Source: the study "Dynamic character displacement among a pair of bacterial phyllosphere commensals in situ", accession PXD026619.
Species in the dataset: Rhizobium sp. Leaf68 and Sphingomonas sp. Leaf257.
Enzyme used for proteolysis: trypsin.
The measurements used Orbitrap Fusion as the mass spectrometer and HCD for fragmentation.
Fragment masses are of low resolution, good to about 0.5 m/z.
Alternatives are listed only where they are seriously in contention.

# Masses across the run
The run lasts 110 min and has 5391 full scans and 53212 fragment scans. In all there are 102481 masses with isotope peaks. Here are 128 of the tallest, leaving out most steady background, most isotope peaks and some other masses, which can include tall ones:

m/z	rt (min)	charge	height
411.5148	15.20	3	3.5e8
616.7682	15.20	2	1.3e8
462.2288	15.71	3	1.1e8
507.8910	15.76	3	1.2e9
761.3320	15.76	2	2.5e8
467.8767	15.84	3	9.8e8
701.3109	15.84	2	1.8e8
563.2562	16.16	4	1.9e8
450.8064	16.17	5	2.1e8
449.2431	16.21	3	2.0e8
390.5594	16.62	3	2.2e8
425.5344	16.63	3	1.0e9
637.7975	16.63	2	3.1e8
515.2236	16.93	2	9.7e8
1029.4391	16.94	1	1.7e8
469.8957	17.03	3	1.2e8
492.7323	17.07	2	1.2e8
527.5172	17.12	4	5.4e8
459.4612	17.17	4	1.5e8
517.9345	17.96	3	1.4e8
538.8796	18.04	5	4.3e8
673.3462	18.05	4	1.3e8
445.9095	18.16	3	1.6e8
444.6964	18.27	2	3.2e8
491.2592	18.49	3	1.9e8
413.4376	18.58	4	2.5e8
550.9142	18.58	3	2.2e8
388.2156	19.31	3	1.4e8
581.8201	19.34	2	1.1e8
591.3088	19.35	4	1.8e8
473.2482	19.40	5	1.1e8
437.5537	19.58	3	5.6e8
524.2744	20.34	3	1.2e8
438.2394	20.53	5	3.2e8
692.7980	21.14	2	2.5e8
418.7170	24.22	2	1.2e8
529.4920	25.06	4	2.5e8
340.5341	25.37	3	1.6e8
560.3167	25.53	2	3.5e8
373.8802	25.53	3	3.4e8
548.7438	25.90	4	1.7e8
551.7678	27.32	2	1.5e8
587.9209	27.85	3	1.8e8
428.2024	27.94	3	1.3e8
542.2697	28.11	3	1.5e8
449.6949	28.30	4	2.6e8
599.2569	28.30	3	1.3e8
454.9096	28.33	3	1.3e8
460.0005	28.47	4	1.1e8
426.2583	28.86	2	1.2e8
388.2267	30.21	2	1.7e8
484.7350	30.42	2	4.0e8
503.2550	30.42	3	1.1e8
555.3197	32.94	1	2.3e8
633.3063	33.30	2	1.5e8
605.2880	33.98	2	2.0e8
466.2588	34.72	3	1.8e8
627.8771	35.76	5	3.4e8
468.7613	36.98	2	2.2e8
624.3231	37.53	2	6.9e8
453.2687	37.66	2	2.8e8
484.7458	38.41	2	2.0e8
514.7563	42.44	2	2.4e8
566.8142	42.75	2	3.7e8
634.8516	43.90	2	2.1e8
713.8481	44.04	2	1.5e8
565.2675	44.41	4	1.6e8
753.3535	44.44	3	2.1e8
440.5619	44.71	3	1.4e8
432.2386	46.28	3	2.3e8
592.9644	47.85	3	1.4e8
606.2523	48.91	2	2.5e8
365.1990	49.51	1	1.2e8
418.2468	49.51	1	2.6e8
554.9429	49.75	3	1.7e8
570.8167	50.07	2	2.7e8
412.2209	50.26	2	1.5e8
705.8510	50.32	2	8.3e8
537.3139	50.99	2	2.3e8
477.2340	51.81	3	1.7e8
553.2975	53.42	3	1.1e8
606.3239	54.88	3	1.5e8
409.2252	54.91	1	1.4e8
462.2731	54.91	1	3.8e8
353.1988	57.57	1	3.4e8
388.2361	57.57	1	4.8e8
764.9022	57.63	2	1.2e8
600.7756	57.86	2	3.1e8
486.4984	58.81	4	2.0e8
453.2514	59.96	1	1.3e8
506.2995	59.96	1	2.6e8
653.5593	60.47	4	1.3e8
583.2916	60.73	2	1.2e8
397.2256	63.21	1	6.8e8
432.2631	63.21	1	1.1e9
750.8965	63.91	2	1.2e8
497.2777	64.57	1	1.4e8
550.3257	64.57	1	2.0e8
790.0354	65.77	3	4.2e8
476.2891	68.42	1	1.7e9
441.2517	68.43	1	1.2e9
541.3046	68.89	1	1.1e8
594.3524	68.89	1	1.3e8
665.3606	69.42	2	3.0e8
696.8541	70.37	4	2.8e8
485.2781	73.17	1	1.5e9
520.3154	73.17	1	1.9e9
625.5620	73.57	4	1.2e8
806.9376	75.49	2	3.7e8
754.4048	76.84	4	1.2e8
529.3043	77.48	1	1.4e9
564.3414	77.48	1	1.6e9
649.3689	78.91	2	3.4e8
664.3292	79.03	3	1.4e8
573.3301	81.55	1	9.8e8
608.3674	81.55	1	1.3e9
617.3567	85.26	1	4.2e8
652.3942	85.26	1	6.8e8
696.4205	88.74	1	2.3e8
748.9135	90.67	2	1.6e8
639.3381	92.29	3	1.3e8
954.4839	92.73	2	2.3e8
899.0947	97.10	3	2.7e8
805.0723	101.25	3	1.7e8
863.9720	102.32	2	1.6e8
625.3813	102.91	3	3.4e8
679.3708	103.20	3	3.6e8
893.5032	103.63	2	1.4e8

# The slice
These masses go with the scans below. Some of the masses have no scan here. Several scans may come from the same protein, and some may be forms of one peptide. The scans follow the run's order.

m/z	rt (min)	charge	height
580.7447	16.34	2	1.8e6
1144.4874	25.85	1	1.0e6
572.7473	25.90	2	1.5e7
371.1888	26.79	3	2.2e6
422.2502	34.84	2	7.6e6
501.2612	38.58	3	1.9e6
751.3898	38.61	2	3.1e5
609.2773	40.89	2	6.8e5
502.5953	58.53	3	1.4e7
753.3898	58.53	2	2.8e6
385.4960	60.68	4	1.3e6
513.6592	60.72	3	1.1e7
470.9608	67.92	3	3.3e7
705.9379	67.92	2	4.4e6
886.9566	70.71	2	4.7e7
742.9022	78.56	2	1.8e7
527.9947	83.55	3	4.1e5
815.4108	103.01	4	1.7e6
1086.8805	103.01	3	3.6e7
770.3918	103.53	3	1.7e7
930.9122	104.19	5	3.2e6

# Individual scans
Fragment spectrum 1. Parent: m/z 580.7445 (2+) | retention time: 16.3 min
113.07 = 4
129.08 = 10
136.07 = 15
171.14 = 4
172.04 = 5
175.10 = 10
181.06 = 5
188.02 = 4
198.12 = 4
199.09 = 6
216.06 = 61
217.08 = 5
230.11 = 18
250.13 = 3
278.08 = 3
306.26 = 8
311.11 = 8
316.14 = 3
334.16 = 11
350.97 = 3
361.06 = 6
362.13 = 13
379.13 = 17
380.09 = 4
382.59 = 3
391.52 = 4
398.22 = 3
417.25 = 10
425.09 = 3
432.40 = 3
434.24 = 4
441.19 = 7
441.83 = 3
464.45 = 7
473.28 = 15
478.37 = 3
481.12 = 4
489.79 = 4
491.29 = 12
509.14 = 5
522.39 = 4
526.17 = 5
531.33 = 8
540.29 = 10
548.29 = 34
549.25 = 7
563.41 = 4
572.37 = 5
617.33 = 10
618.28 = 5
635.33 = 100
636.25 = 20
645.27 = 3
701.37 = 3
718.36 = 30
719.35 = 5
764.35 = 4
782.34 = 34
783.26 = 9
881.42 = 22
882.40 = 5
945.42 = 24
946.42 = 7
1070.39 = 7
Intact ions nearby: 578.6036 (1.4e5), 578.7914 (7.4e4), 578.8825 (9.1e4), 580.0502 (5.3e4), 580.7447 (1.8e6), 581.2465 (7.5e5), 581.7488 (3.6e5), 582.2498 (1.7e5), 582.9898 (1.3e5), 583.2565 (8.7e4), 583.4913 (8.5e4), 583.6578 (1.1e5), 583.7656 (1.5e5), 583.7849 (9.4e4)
Annotation: 136.07 [Y immonium], 175.10 [y(1)], 198.12 [b(2)-18], 199.09 [b(2)-17], 216.06 [b(2)], 306.26 [y(2)], 362.13 [b(3)-17], 379.13 [b(3)], 380.09 [b(3) isotope], 417.25 [y(3)-17], 434.24 [y(3)], 473.28 [y(4)-18 or y(8)(2+)], 491.29 [y(4)], 509.14 [b(4)-17], 526.17 [b(4)], 531.33 [y(5)-17], 548.29 [y(5)], 549.25 [y(5) isotope], 617.33 [y(6)-18], 635.33 [y(6)], 636.25 [y(6) isotope], 764.35 [y(7)-18], 782.34 [y(7)], 783.26 [y(7) isotope], 945.42 [y(8)], 946.42 [y(8) isotope]
Proposed peptides:
1) TNYM(+15.99)SGGQMR	confident
Protein: Pyruvate dehydrogenase E1 component subunit beta (N4G62_01660, A0ABU5LLD8, Sphingomonas sanguinis)

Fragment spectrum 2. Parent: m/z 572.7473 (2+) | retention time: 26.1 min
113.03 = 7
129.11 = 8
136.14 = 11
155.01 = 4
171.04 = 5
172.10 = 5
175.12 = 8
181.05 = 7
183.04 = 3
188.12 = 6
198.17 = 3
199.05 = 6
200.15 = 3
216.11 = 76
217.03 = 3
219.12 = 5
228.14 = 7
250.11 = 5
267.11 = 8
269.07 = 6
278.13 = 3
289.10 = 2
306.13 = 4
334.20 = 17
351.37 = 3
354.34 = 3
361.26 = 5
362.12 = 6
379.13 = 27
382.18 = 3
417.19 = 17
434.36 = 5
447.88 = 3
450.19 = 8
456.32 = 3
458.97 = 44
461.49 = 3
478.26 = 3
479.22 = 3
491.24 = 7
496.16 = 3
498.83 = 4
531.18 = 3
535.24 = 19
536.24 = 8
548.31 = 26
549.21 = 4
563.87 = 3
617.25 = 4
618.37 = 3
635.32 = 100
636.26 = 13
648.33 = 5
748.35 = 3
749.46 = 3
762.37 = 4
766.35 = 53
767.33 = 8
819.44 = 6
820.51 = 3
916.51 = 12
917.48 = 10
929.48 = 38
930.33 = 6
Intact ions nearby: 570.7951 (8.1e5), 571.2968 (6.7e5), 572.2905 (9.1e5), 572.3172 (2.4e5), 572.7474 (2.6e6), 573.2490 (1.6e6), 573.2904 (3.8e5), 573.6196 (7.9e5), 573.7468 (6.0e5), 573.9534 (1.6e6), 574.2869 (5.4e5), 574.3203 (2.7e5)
Relative to scan 1, the neutral mass is about 15.99 Da lighter. The peaks in common include scan 1's b(2), b(3), y(1), y(2), y(3), y(4), y(5) and y(6). Moved by the same mass: scan 1's y(7) to 766.35, y(8) to 929.48.
Annotation: 136.14 [Y immonium], 175.12 [y(1)], 188.12 [a(2)], 198.17 [b(2)-18], 199.05 [b(2)-17], 216.11 [b(2)], 289.10 [y(2)-17], 306.13 [y(2)], 361.26 [b(3)-18], 362.12 [b(3)-17], 379.13 [b(3)], 417.19 [y(3)-17], 434.36 [y(3)], 491.24 [y(4)], 548.31 [y(5)], 549.21 [y(5) isotope], 617.25 [y(6)-18], 635.32 [y(6)], 748.35 [y(7)-18], 766.35 [y(7)], 767.33 [y(7) isotope], 929.48 [y(8)], 930.33 [y(8) isotope]
Proposed peptides:
1) TNYMSGGQMR	confident
Protein: Pyruvate dehydrogenase E1 component subunit beta (N4G62_01660, A0ABU5LLD8, Sphingomonas sanguinis)

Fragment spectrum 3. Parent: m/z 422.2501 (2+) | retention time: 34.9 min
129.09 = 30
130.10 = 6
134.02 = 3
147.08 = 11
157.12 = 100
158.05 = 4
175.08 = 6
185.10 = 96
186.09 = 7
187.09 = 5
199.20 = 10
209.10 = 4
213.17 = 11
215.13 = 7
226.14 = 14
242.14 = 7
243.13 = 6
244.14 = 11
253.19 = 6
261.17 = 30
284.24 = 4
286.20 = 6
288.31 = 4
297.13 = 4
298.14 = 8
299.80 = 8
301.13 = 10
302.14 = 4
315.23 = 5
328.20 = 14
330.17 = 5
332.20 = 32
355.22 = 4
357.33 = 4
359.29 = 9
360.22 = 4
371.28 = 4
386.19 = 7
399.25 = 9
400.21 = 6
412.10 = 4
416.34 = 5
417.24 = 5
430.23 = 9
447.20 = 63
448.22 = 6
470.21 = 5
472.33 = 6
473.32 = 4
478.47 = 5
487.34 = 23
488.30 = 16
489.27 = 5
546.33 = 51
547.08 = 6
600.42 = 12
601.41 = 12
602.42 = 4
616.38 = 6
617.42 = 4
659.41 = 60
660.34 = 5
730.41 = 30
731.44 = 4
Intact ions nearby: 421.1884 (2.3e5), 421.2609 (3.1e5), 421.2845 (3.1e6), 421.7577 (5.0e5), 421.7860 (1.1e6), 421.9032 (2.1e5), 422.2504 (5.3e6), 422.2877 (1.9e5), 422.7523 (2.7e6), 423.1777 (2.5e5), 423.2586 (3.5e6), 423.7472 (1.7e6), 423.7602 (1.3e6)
Annotation: 129.09 [y(1)-18], 147.08 [y(1)], 157.12 [a(2)], 185.10 [b(2)], 244.14 [y(2)-17], 261.17 [y(2)], 298.14 [b(3)], 315.23 [y(3)-17], 332.20 [y(3)], 430.23 [y(4)-17], 447.20 [y(4)], 448.22 [y(4) isotope], 546.33 [y(5)], 659.41 [y(6)], 660.34 [y(6) isotope], 730.41 [y(7)], 731.44 [y(7) isotope]
Proposed peptides:
1) LALVDANK	confident
Protein: Pyruvate dehydrogenase E1 component subunit beta (N4G62_01660, A0ABU5LLD8, Sphingomonas sanguinis)

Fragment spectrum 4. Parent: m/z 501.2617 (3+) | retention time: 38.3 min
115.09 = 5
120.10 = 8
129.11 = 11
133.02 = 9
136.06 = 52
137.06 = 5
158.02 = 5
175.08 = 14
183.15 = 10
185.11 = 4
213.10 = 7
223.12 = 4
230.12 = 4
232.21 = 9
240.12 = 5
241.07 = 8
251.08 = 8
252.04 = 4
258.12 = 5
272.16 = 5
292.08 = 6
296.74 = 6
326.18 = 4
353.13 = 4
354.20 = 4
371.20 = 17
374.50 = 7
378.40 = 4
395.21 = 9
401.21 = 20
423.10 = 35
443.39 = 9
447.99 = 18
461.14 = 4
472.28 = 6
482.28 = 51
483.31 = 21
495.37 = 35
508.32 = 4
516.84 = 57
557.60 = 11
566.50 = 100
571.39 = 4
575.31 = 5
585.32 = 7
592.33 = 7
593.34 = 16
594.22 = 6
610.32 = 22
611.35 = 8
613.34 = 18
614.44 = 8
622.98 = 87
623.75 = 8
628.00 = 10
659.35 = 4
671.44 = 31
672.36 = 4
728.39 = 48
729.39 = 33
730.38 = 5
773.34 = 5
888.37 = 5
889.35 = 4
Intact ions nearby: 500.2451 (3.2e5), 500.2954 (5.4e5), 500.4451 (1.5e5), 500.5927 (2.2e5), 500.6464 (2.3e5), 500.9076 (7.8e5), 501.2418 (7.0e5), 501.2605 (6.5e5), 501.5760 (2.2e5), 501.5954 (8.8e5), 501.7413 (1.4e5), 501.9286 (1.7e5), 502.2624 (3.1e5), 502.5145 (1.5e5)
Annotation: 120.10 [F immonium], 133.02 [a(1)], 175.08 [y(1)], 230.12 [a(2)], 240.12 [b(2)-18], 258.12 [b(2)], 353.13 [b(3)-18], 371.20 [b(3)], 443.39 [y(9)(2+)], 447.99 [y(13)(3+)], 461.14 [y(5)], 495.37 [p-18(3+)], 516.84 [y(10)(2+)], 566.50 [y(11)(2+)], 575.31 [y(6)], 585.32 [b(11)(2+)], 622.98 [y(12)(2+)], 671.44 [y(13)(2+)], 773.34 [b(6)]
Proposed peptides:
1) C(+57.02)PIVFRGPNGAASR	confident
Protein: Pyruvate dehydrogenase E1 component subunit beta (N4G62_01660, A0ABU5LLD8, Sphingomonas sanguinis)

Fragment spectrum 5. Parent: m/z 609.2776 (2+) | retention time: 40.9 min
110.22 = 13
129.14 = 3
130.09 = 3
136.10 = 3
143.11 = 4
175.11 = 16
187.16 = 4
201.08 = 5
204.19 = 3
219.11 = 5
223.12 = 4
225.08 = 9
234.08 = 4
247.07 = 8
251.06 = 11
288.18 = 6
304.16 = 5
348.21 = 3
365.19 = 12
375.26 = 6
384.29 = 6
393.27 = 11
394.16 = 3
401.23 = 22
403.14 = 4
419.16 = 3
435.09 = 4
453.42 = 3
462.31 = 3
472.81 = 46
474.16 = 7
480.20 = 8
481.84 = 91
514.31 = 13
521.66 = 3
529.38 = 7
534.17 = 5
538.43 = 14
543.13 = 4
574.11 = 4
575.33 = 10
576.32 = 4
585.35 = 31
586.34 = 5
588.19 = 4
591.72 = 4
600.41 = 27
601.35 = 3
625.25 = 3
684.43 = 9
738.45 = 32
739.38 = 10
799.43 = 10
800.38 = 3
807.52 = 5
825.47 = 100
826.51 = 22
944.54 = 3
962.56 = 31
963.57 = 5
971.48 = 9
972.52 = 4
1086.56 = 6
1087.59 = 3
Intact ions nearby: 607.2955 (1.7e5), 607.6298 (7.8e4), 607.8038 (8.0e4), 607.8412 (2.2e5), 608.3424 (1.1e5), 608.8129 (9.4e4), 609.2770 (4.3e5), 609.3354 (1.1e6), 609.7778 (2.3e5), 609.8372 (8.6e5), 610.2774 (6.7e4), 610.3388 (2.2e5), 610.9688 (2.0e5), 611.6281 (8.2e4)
Annotation: -
Proposed peptides: not identified

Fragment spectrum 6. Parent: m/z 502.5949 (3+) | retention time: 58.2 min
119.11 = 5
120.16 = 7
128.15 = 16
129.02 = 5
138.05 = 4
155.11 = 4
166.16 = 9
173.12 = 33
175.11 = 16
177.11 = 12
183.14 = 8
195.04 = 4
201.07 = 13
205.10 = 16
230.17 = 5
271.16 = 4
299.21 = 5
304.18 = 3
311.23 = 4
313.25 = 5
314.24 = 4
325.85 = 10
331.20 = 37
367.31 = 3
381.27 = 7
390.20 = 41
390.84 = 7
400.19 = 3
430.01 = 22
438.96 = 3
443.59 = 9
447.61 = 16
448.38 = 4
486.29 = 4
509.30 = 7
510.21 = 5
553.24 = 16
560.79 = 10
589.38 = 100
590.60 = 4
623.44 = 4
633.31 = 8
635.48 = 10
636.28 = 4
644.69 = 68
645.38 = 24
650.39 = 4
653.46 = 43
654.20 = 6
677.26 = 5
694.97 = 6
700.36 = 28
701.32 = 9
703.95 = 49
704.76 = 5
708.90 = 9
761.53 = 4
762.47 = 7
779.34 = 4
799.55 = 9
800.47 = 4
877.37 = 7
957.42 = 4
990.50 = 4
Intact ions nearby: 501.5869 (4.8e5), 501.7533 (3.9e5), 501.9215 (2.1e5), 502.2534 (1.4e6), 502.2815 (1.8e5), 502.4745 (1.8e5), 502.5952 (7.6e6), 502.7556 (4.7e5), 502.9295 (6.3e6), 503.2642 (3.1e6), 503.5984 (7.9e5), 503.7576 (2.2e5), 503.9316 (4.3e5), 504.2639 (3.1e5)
Annotation: 120.16 [F immonium], 166.16 [y(2)(2+)], 173.12 [a(2)], 175.11 [y(1)], 183.14 [b(2)-18], 201.07 [b(2)], 311.23 [b(3)-18], 313.25 [y(2)-18], 325.85 [y(5)(2+)], 331.20 [y(2)], 390.20 [y(6)(2+)], 447.61 [y(7)(2+)], 486.29 [y(4)-17], 560.79 [y(9)(2+)], 589.38 [y(10)(2+)], 633.31 [y(5)-17], 650.39 [y(5)], 653.46 [y(11)(2+)], 703.95 [y(12)(2+)], 779.34 [y(6)]
Proposed peptides:
1) VTQGLLDEFGDRR	confident
Protein: Pyruvate dehydrogenase E1 component subunit beta (N4G62_01660, A0ABU5LLD8, Sphingomonas sanguinis)

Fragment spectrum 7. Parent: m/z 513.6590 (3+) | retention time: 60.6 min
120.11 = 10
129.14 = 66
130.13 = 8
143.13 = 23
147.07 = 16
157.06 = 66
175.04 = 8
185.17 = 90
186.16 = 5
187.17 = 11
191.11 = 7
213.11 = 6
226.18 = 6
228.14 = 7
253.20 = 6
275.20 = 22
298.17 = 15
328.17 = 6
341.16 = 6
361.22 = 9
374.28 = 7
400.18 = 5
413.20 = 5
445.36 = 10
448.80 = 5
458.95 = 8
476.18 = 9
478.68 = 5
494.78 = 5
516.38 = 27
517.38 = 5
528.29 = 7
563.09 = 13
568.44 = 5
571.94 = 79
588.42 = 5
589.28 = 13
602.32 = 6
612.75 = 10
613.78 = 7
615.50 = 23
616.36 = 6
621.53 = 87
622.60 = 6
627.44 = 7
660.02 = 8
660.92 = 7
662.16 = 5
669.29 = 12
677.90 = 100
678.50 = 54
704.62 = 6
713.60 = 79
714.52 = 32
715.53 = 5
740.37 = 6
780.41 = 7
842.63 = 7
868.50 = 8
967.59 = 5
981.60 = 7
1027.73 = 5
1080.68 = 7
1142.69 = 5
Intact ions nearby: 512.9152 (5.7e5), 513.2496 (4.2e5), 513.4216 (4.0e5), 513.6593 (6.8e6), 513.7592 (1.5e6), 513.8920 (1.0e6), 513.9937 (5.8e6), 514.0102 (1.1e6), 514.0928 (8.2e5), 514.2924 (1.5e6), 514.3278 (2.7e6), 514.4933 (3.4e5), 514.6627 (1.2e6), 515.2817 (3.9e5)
Against scan 3, the neutral mass is about 695.47 Da heavier. Recurring here: that scan's b(2), b(3) and y(1). Shifted by that mass: scan 3's y(3) to 1027.73 (y(10) here), y(4) to 1142.69 (y(11) here).
Annotation: 129.14 [y(1)-18], 147.07 [y(1)], 157.06 [a(2)], 185.17 [b(2)], 275.20 [y(2)], 298.17 [b(3)], 374.28 [y(3)], 445.36 [y(4)], 476.18 [y(14)(3+)], 516.38 [y(5)], 517.38 [y(5) isotope], 563.09 [y(11)-18(2+)], 571.94 [y(11)(2+)], 612.75 [y(12)-18(2+) or y(12)-17(2+)], 615.50 [y(6)], 616.36 [y(6) isotope], 621.53 [y(12)(2+)], 677.90 [y(13)(2+)], 713.60 [y(14)(2+)], 842.63 [y(8)], 1027.73 [y(10)], 1142.69 [y(11)]
Proposed peptides:
1) LALVDANKVVAAVKK	confident
Protein: Pyruvate dehydrogenase E1 component subunit beta (N4G62_01660, A0ABU5LLD8, Sphingomonas sanguinis)

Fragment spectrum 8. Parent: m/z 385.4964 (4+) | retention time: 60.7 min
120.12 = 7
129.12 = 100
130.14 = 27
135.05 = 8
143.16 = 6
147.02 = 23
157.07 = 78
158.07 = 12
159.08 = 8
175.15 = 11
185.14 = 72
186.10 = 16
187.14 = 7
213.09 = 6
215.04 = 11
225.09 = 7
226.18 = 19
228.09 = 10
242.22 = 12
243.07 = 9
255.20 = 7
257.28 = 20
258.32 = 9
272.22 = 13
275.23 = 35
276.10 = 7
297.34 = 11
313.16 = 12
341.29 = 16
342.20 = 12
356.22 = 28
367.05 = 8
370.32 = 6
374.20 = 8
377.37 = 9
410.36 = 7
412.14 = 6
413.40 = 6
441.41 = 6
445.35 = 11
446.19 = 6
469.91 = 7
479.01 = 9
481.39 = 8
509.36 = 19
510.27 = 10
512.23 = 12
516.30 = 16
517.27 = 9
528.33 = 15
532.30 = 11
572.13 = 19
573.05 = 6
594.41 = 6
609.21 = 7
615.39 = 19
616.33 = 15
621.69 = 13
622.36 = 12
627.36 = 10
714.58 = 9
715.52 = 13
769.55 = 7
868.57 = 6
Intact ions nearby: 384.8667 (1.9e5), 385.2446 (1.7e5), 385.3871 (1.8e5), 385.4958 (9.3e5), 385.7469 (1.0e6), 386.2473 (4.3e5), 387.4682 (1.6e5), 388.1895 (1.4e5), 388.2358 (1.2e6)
Same neutral mass as scan 7, at another charge and at about the same time. Recurring here: scan 7's y(1), y(2), y(3), y(4), y(5), y(6), y(11)(2+) and y(12)(2+).
Annotation: 129.12 [y(1)-18], 147.02 [y(1)], 157.07 [a(2)], 185.14 [b(2)], 275.23 [y(2)], 356.22 [y(3)-18], 374.20 [y(3)], 445.35 [y(4)], 479.01 [y(9)(2+)], 512.23 [b(5) or b(10)(2+)], 516.30 [y(5)], 572.13 [y(11)(2+)], 615.39 [y(6)], 621.69 [y(12)(2+)], 714.58 [y(7)]
Proposed peptides:
1) LALVDANKVVAAVKK	confident
Protein: Pyruvate dehydrogenase E1 component subunit beta (N4G62_01660, A0ABU5LLD8, Sphingomonas sanguinis)

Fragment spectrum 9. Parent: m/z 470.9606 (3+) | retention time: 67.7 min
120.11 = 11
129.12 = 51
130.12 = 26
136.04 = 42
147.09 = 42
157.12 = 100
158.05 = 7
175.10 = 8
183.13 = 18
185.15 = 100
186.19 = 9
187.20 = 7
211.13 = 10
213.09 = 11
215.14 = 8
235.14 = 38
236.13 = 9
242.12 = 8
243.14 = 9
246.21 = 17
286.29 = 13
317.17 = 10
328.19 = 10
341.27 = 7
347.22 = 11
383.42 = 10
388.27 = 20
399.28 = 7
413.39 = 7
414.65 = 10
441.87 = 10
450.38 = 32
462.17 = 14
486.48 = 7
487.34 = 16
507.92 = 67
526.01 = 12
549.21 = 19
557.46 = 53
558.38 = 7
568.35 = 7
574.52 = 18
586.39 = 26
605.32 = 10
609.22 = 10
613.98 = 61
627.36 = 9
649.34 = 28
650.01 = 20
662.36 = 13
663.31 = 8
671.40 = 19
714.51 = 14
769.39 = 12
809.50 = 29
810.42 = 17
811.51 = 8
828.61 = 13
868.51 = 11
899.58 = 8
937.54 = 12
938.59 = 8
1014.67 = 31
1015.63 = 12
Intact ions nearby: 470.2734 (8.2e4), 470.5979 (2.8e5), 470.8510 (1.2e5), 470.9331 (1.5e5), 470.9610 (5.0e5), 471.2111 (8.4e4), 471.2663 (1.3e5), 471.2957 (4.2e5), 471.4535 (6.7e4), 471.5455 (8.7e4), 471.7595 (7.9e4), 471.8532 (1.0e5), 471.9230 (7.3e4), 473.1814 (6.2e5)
Against scan 7, this peptide measures about 128.10 Da lighter. The peaks in common include scan 7's b(2) and y(1). Shifted by that mass: scan 7's y(3) to 246.21 (y(2) here), y(4) to 317.17 (y(3) here), y(5) to 388.27 (y(4) here), y(6) to 487.34 (y(5) here), y(8) to 714.51 (y(7) here).
Annotation: 129.12 [y(1)-18], 147.09 [y(1)], 157.12 [a(2)], 185.15 [b(2)], 246.21 [y(2)], 317.17 [y(3)], 388.27 [y(4)], 413.39 [b(8)(2+)], 414.65 [y(8)(2+)], 450.38 [y(9)(2+)], 487.34 [y(5)], 507.92 [y(10)(2+)], 557.46 [y(11)(2+)], 568.35 [y(6)-18], 574.52 [b(12)-18(2+)], 586.39 [y(6)], 613.98 [y(12)(2+)], 649.34 [y(13)(2+)], 714.51 [y(7)], 828.61 [y(8)], 899.58 [y(9)], 1014.67 [y(10)], 1015.63 [y(10) isotope]
Proposed peptides:
1) LALVDANKVVAAVK	confident
Protein: Pyruvate dehydrogenase E1 component subunit beta (N4G62_01660, A0ABU5LLD8, Sphingomonas sanguinis)

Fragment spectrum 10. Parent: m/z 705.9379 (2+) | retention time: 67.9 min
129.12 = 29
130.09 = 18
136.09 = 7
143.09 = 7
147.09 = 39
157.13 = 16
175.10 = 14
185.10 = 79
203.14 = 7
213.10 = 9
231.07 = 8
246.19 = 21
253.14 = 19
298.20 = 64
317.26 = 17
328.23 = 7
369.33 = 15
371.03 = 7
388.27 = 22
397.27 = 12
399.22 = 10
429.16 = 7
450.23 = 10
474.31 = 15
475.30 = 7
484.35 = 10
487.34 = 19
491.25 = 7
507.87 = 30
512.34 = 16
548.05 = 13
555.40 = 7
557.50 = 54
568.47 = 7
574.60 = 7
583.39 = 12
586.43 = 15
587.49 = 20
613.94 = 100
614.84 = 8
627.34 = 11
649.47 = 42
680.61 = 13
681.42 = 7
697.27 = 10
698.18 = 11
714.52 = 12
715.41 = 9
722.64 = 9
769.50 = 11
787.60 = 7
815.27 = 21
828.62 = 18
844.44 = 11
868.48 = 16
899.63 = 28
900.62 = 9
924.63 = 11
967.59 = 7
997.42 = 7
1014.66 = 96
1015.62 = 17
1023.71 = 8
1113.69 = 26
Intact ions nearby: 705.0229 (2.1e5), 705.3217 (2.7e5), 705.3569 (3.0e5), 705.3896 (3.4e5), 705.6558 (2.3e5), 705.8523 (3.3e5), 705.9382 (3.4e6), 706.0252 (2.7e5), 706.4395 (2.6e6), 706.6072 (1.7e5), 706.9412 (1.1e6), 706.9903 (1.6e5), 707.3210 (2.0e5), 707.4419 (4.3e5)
Same neutral mass as scan 9, in a different charge state and at about the same time. Shared peaks include scan 9's y(8), y(9), y(9)(2+), y(10), y(10)(2+), y(11)(2+), y(12)(2+) and y(13)(2+).
Annotation: 129.12 [y(1)-18], 147.09 [y(1)], 157.13 [a(2)], 185.10 [b(2)], 246.19 [y(2)], 298.20 [b(3)], 317.26 [y(3)], 369.33 [a(4)], 388.27 [y(4)], 397.27 [b(4)], 450.23 [y(9)(2+)], 484.35 [a(5)], 487.34 [y(5)], 507.87 [y(10)(2+)], 512.34 [b(5)], 548.05 [b(11)(2+)], 555.40 [a(6)], 557.50 [y(11)(2+)], 568.47 [y(6)-18], 583.39 [b(6)], 586.43 [y(6)], 613.94 [y(12)(2+)], 649.47 [y(13)(2+)], 714.52 [y(7)], 828.62 [y(8)], 899.63 [y(9)], 900.62 [y(9) isotope], 924.63 [b(9)], 1014.66 [y(10)], 1015.62 [y(10) isotope], 1023.71 [b(10)], 1113.69 [y(11)]
Proposed peptides:
1) LALVDANKVVAAVK	confident
Protein: Pyruvate dehydrogenase E1 component subunit beta (N4G62_01660, A0ABU5LLD8, Sphingomonas sanguinis)

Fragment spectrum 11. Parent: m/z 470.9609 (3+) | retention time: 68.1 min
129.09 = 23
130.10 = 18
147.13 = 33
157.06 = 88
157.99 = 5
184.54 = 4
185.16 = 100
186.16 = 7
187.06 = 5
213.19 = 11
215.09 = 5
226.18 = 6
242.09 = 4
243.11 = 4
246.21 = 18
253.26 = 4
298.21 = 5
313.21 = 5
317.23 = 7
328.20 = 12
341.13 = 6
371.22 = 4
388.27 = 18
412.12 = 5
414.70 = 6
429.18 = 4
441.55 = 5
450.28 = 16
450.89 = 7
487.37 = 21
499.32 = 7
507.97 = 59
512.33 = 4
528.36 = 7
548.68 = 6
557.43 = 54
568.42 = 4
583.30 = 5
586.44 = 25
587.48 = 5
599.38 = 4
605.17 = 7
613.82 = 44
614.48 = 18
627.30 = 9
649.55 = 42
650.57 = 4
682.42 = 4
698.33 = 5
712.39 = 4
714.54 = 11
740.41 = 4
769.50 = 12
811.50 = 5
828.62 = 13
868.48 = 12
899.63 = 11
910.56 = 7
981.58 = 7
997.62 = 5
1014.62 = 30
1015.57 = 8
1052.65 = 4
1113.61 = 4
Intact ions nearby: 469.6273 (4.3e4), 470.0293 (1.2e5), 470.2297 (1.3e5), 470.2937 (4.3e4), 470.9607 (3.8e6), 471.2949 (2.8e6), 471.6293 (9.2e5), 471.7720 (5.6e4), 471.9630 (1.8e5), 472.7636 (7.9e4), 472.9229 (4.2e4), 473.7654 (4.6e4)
Same neutral mass as scan 10, at another charge and at about the same time. The peaks in common include scan 10's y(9), y(9)(2+), y(10), y(10)(2+), y(11), y(11)(2+), y(12)(2+) and y(13)(2+).
Annotation: 129.09 [y(1)-18], 147.13 [y(1)], 157.06 [a(2)], 185.16 [b(2)], 246.21 [y(2)], 298.21 [b(3)], 317.23 [y(3)], 371.22 [y(4)-17], 388.27 [y(4)], 450.28 [y(9)(2+)], 487.37 [y(5)], 507.97 [y(10)(2+)], 557.43 [y(11)(2+)], 568.42 [y(6)-18], 586.44 [y(6)], 587.48 [y(6) isotope], 613.82 [y(12)(2+)], 649.55 [y(13)(2+)], 714.54 [y(7)], 811.50 [y(8)-17], 828.62 [y(8)], 899.63 [y(9)], 997.62 [y(10)-17], 1014.62 [y(10)], 1015.57 [y(10) isotope], 1113.61 [y(11)]
Proposed peptides:
1) LALVDANKVVAAVK	confident
Protein: Pyruvate dehydrogenase E1 component subunit beta (N4G62_01660, A0ABU5LLD8, Sphingomonas sanguinis)

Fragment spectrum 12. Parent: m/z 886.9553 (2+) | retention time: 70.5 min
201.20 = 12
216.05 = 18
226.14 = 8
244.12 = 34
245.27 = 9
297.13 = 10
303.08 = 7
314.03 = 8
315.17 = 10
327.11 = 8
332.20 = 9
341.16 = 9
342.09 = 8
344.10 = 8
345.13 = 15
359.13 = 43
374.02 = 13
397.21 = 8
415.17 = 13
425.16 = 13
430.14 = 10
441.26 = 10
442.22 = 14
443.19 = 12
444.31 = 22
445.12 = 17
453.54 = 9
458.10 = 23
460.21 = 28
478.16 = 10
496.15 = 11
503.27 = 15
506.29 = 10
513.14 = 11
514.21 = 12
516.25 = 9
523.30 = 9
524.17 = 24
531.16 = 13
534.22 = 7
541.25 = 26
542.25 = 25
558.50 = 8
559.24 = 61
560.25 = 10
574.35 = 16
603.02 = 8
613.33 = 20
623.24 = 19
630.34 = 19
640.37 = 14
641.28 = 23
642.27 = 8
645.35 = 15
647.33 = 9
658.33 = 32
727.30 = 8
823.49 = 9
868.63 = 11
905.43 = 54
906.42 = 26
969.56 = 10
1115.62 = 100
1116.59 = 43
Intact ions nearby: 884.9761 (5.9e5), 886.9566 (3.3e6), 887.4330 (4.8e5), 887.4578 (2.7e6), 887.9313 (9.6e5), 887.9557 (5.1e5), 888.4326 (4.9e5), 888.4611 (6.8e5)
Annotation: 201.20 [b(2)], 297.13 [b(3)-18], 315.17 [b(3)], 444.31 [b(4)], 503.27 [y(4)], 531.16 [a(5)], 541.25 [b(5)-18], 558.50 [y(10)(2+)], 559.24 [b(5)], 560.25 [b(5) isotope], 574.35 [y(5)], 630.34 [a(6)], 640.37 [b(6)-18], 641.28 [b(6)-17], 642.27 [b(6)-17 isotope], 645.35 [y(6)], 658.33 [b(6)], 727.30 [a(7)], 905.43 [y(8)], 906.42 [y(8) isotope], 1115.62 [y(10)], 1116.59 [y(10) isotope]
Proposed peptides:
1) VTNEDVPLPYAANLEK	confident
Protein: Pyruvate dehydrogenase E1 component subunit beta (N4G62_01660, A0ABU5LLD8, Sphingomonas sanguinis)

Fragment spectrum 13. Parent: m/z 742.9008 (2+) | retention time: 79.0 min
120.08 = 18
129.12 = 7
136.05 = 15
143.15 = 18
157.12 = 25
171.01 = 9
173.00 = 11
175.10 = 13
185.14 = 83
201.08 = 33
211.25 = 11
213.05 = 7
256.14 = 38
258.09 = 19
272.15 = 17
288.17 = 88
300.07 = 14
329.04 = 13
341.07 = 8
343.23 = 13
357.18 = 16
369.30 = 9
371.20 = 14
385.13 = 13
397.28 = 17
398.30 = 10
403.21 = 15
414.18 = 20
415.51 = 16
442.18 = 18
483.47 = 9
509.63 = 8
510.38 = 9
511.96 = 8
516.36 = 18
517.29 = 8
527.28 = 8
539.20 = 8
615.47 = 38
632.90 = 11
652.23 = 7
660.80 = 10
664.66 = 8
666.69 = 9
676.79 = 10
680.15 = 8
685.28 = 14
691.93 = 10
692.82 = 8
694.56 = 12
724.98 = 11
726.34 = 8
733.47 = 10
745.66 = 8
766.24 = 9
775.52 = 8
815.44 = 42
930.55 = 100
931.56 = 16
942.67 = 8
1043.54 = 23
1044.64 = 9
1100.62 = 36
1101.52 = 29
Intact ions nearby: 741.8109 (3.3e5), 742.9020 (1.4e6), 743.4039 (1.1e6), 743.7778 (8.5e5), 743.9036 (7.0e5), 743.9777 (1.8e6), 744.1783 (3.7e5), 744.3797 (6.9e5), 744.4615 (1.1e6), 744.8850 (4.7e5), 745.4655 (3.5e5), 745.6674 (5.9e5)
Annotation: 157.12 [a(2) or y(1)-18], 175.10 [y(1)], 185.14 [b(2)], 256.14 [b(3)], 288.17 [y(2)], 357.18 [a(4)], 385.13 [b(4)], 403.21 [y(3)], 414.18 [a(5)], 442.18 [b(5)], 516.36 [y(4)], 517.29 [y(4) isotope], 527.28 [a(6)], 615.47 [y(5) or y(11)(2+)], 652.23 [b(7)-18], 726.34 [y(6)-18], 815.44 [y(7)], 930.55 [y(8)], 931.56 [y(8) isotope], 1043.54 [y(9)], 1044.64 [y(9) isotope], 1100.62 [y(10)], 1101.52 [y(10) isotope]
Proposed peptides:
1) LAAEGIDAEVIDLR	confident
Protein: Pyruvate dehydrogenase E1 component subunit beta (N4G62_01660, A0ABU5LLD8, Sphingomonas sanguinis)

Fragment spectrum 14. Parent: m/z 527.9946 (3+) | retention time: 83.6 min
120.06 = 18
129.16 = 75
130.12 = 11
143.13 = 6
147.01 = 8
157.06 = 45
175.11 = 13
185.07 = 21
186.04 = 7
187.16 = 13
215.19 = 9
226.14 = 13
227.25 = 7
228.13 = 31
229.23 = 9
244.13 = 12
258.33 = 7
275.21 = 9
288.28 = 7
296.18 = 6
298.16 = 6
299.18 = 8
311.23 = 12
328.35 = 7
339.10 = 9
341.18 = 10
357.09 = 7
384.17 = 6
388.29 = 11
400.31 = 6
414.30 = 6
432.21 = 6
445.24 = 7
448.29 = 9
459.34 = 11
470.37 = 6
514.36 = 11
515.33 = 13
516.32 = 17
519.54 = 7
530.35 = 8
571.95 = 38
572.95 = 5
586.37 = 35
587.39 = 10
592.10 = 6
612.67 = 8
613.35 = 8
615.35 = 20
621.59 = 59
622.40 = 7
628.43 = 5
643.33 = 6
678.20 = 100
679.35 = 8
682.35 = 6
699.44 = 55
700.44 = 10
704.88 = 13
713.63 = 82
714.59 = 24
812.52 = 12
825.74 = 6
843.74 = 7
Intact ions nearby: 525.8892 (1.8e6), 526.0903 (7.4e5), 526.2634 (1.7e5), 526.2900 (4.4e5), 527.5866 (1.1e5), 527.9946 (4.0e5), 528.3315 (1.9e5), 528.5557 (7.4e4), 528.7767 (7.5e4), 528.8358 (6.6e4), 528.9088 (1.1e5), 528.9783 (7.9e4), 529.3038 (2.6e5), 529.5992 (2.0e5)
Compared with scan 8, this peptide measures about 43.01 Da heavier. Shared peaks include scan 8's y(1), y(2), y(4), y(5), y(6), y(11)(2+) and y(12)(2+). Moved by the same mass: that scan's b(2) to 228.13.
Annotation: 129.16 [a(1) or y(1)-18], 147.01 [y(1)], 157.06 [b(1)], 228.13 [b(2)], 275.21 [y(2)], 341.18 [b(3)], 445.24 [y(4)], 514.36 [y(10)(2+)], 516.32 [y(5)], 571.95 [y(11)(2+)], 615.35 [y(6)], 621.59 [y(12)(2+)], 678.20 [y(13)(2+)], 713.63 [y(14)(2+)]
Proposed peptides:
1) (+43.01)-LALVDANKVVAAVKK	probable
Protein: Pyruvate dehydrogenase E1 component subunit beta (N4G62_01660, A0ABU5LLD8, Sphingomonas sanguinis)

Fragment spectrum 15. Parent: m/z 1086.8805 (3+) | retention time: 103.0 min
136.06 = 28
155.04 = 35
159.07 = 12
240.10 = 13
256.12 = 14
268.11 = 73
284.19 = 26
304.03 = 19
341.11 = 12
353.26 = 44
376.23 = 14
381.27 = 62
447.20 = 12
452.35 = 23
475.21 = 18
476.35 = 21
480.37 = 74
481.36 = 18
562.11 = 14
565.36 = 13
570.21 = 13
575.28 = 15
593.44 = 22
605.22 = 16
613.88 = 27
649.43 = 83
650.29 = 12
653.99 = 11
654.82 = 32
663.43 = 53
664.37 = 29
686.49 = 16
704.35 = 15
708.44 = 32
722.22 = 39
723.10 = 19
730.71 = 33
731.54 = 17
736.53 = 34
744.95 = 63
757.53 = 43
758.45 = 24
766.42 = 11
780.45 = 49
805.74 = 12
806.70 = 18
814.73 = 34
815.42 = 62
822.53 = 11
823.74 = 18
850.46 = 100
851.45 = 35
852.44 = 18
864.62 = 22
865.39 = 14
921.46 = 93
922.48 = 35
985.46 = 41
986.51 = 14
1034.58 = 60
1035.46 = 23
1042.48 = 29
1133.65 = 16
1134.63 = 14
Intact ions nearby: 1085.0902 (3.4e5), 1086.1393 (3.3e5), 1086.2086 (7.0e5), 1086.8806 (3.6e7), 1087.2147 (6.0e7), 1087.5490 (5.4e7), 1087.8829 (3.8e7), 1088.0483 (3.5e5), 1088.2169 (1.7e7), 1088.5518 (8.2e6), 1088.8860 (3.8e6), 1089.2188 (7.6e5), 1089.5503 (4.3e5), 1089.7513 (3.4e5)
Annotation: 136.06 [Y immonium], 159.07 [W immonium], 475.21 [y(5)], 476.35 [b(5)-17], 570.21 [b(11)(2+)], 663.43 [b(12)(2+)], 708.44 [b(7)], 744.95 [b(13)(2+)], 757.53 [y(15)(2+)], 780.45 [b(14)(2+)], 822.53 [b(8)], 850.46 [y(8)], 851.45 [y(8) isotope], 864.62 [b(16)-18(2+)], 921.46 [y(9)], 922.48 [y(9) isotope], 985.46 [b(9)], 986.51 [b(9) isotope], 1034.58 [y(10)], 1035.46 [y(10) isotope], 1042.48 [b(10)], 1133.65 [y(11)], 1134.63 [y(11) isotope]
Proposed peptides:
1) VGAQHSQNYGPWYASVPGLIVIAPYDAADAK	confident
Protein: Pyruvate dehydrogenase E1 component subunit beta (N4G62_01660, A0ABU5LLD8, Sphingomonas sanguinis)

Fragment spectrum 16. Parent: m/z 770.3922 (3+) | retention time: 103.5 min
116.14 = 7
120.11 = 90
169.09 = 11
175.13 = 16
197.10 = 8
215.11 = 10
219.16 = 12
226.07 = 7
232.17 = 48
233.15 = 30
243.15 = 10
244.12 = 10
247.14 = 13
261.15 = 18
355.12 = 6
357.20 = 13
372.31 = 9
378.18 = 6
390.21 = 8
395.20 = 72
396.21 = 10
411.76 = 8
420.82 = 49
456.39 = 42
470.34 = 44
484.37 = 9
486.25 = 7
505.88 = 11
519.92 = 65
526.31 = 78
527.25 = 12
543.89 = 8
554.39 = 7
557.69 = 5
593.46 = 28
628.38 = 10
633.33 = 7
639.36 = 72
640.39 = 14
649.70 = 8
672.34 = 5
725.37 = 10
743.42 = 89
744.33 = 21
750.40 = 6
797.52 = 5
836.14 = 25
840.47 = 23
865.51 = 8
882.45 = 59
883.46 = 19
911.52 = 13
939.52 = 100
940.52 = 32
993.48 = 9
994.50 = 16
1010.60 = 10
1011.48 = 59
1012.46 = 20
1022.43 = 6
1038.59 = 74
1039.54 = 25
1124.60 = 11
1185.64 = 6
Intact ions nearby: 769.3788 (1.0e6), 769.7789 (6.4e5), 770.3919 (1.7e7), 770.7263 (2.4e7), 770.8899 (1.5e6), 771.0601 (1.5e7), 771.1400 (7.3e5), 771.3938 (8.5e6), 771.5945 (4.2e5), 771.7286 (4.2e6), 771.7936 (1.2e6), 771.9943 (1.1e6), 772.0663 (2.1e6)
Annotation: 120.11 [F immonium], 175.13 [y(1)], 215.11 [y(2)-17], 232.17 [y(2)], 372.31 [b(7)(2+)], 378.18 [y(3)-17], 395.20 [y(3)], 396.21 [y(3) isotope], 420.82 [b(8)(2+)], 470.34 [b(9)(2+)], 519.92 [b(10)(2+)], 526.31 [y(4)], 527.25 [y(4) isotope], 593.46 [b(11)(2+)], 628.38 [b(6)], 639.36 [y(5)], 640.39 [y(5) isotope], 649.70 [b(12)(2+)], 725.37 [b(7)-18], 743.42 [b(7)], 744.33 [b(7) isotope], 750.40 [y(6)-18], 836.14 [b(15)(2+)], 840.47 [b(8)], 865.51 [y(7)-17], 882.45 [y(7)], 883.46 [y(7) isotope], 911.52 [a(9)], 939.52 [b(9)], 940.52 [b(9) isotope], 993.48 [y(8)-18], 994.50 [y(8)-17], 1011.48 [y(8)], 1012.46 [y(8) isotope], 1038.59 [b(10)], 1124.60 [y(9)], 1185.64 [b(11)]
Proposed peptides:
1) AAIRSEDPVVFLENELMYGR	confident
Protein: Pyruvate dehydrogenase E1 component subunit beta (N4G62_01660, A0ABU5LLD8, Sphingomonas sanguinis)

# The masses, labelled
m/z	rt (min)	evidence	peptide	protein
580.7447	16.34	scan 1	TNYM(+15.99)SGGQMR	Pyruvate dehydrogenase E1 component subunit beta (A0ABU5LLD8)
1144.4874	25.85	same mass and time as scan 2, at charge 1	TNYMSGGQMR	Pyruvate dehydrogenase E1 component subunit beta (A0ABU5LLD8)
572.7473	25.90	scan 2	TNYMSGGQMR	Pyruvate dehydrogenase E1 component subunit beta (A0ABU5LLD8)
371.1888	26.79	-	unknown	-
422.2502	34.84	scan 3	LALVDANK	Pyruvate dehydrogenase E1 component subunit beta (A0ABU5LLD8)
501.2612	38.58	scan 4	C(+57.02)PIVFRGPNGAASR	Pyruvate dehydrogenase E1 component subunit beta (A0ABU5LLD8)
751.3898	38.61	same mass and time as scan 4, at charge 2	C(+57.02)PIVFRGPNGAASR	Pyruvate dehydrogenase E1 component subunit beta (A0ABU5LLD8)
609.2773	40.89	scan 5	unknown	-
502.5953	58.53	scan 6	VTQGLLDEFGDRR	Pyruvate dehydrogenase E1 component subunit beta (A0ABU5LLD8)
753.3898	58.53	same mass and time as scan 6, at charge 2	VTQGLLDEFGDRR	Pyruvate dehydrogenase E1 component subunit beta (A0ABU5LLD8)
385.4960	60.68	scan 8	LALVDANKVVAAVKK	Pyruvate dehydrogenase E1 component subunit beta (A0ABU5LLD8)
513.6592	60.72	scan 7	LALVDANKVVAAVKK	Pyruvate dehydrogenase E1 component subunit beta (A0ABU5LLD8)
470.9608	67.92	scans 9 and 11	LALVDANKVVAAVK	Pyruvate dehydrogenase E1 component subunit beta (A0ABU5LLD8)
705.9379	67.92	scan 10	LALVDANKVVAAVK	Pyruvate dehydrogenase E1 component subunit beta (A0ABU5LLD8)
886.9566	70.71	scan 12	VTNEDVPLPYAANLEK	Pyruvate dehydrogenase E1 component subunit beta (A0ABU5LLD8)
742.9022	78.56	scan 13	LAAEGIDAEVIDLR	Pyruvate dehydrogenase E1 component subunit beta (A0ABU5LLD8)
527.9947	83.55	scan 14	(+43.01)-LALVDANKVVAAVKK	Pyruvate dehydrogenase E1 component subunit beta (A0ABU5LLD8)
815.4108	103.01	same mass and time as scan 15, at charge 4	VGAQHSQNYGPWYASVPGLIVIAPYDAADAK	Pyruvate dehydrogenase E1 component subunit beta (A0ABU5LLD8)
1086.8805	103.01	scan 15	VGAQHSQNYGPWYASVPGLIVIAPYDAADAK	Pyruvate dehydrogenase E1 component subunit beta (A0ABU5LLD8)
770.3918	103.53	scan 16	AAIRSEDPVVFLENELMYGR	Pyruvate dehydrogenase E1 component subunit beta (A0ABU5LLD8)
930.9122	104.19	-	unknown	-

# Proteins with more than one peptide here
- Scans 1, 2, 3, 4, 6, 7, 8, 9, 10, 11, 12, 13, 14, 15 and 16: 10 peptides of Pyruvate dehydrogenase E1 component subunit beta (N4G62_01660, A0ABU5LLD8, Sphingomonas sanguinis). These scans cover residues 189-201, 250-304, 309-328, 373-386 and 441-471 of its 476 residues.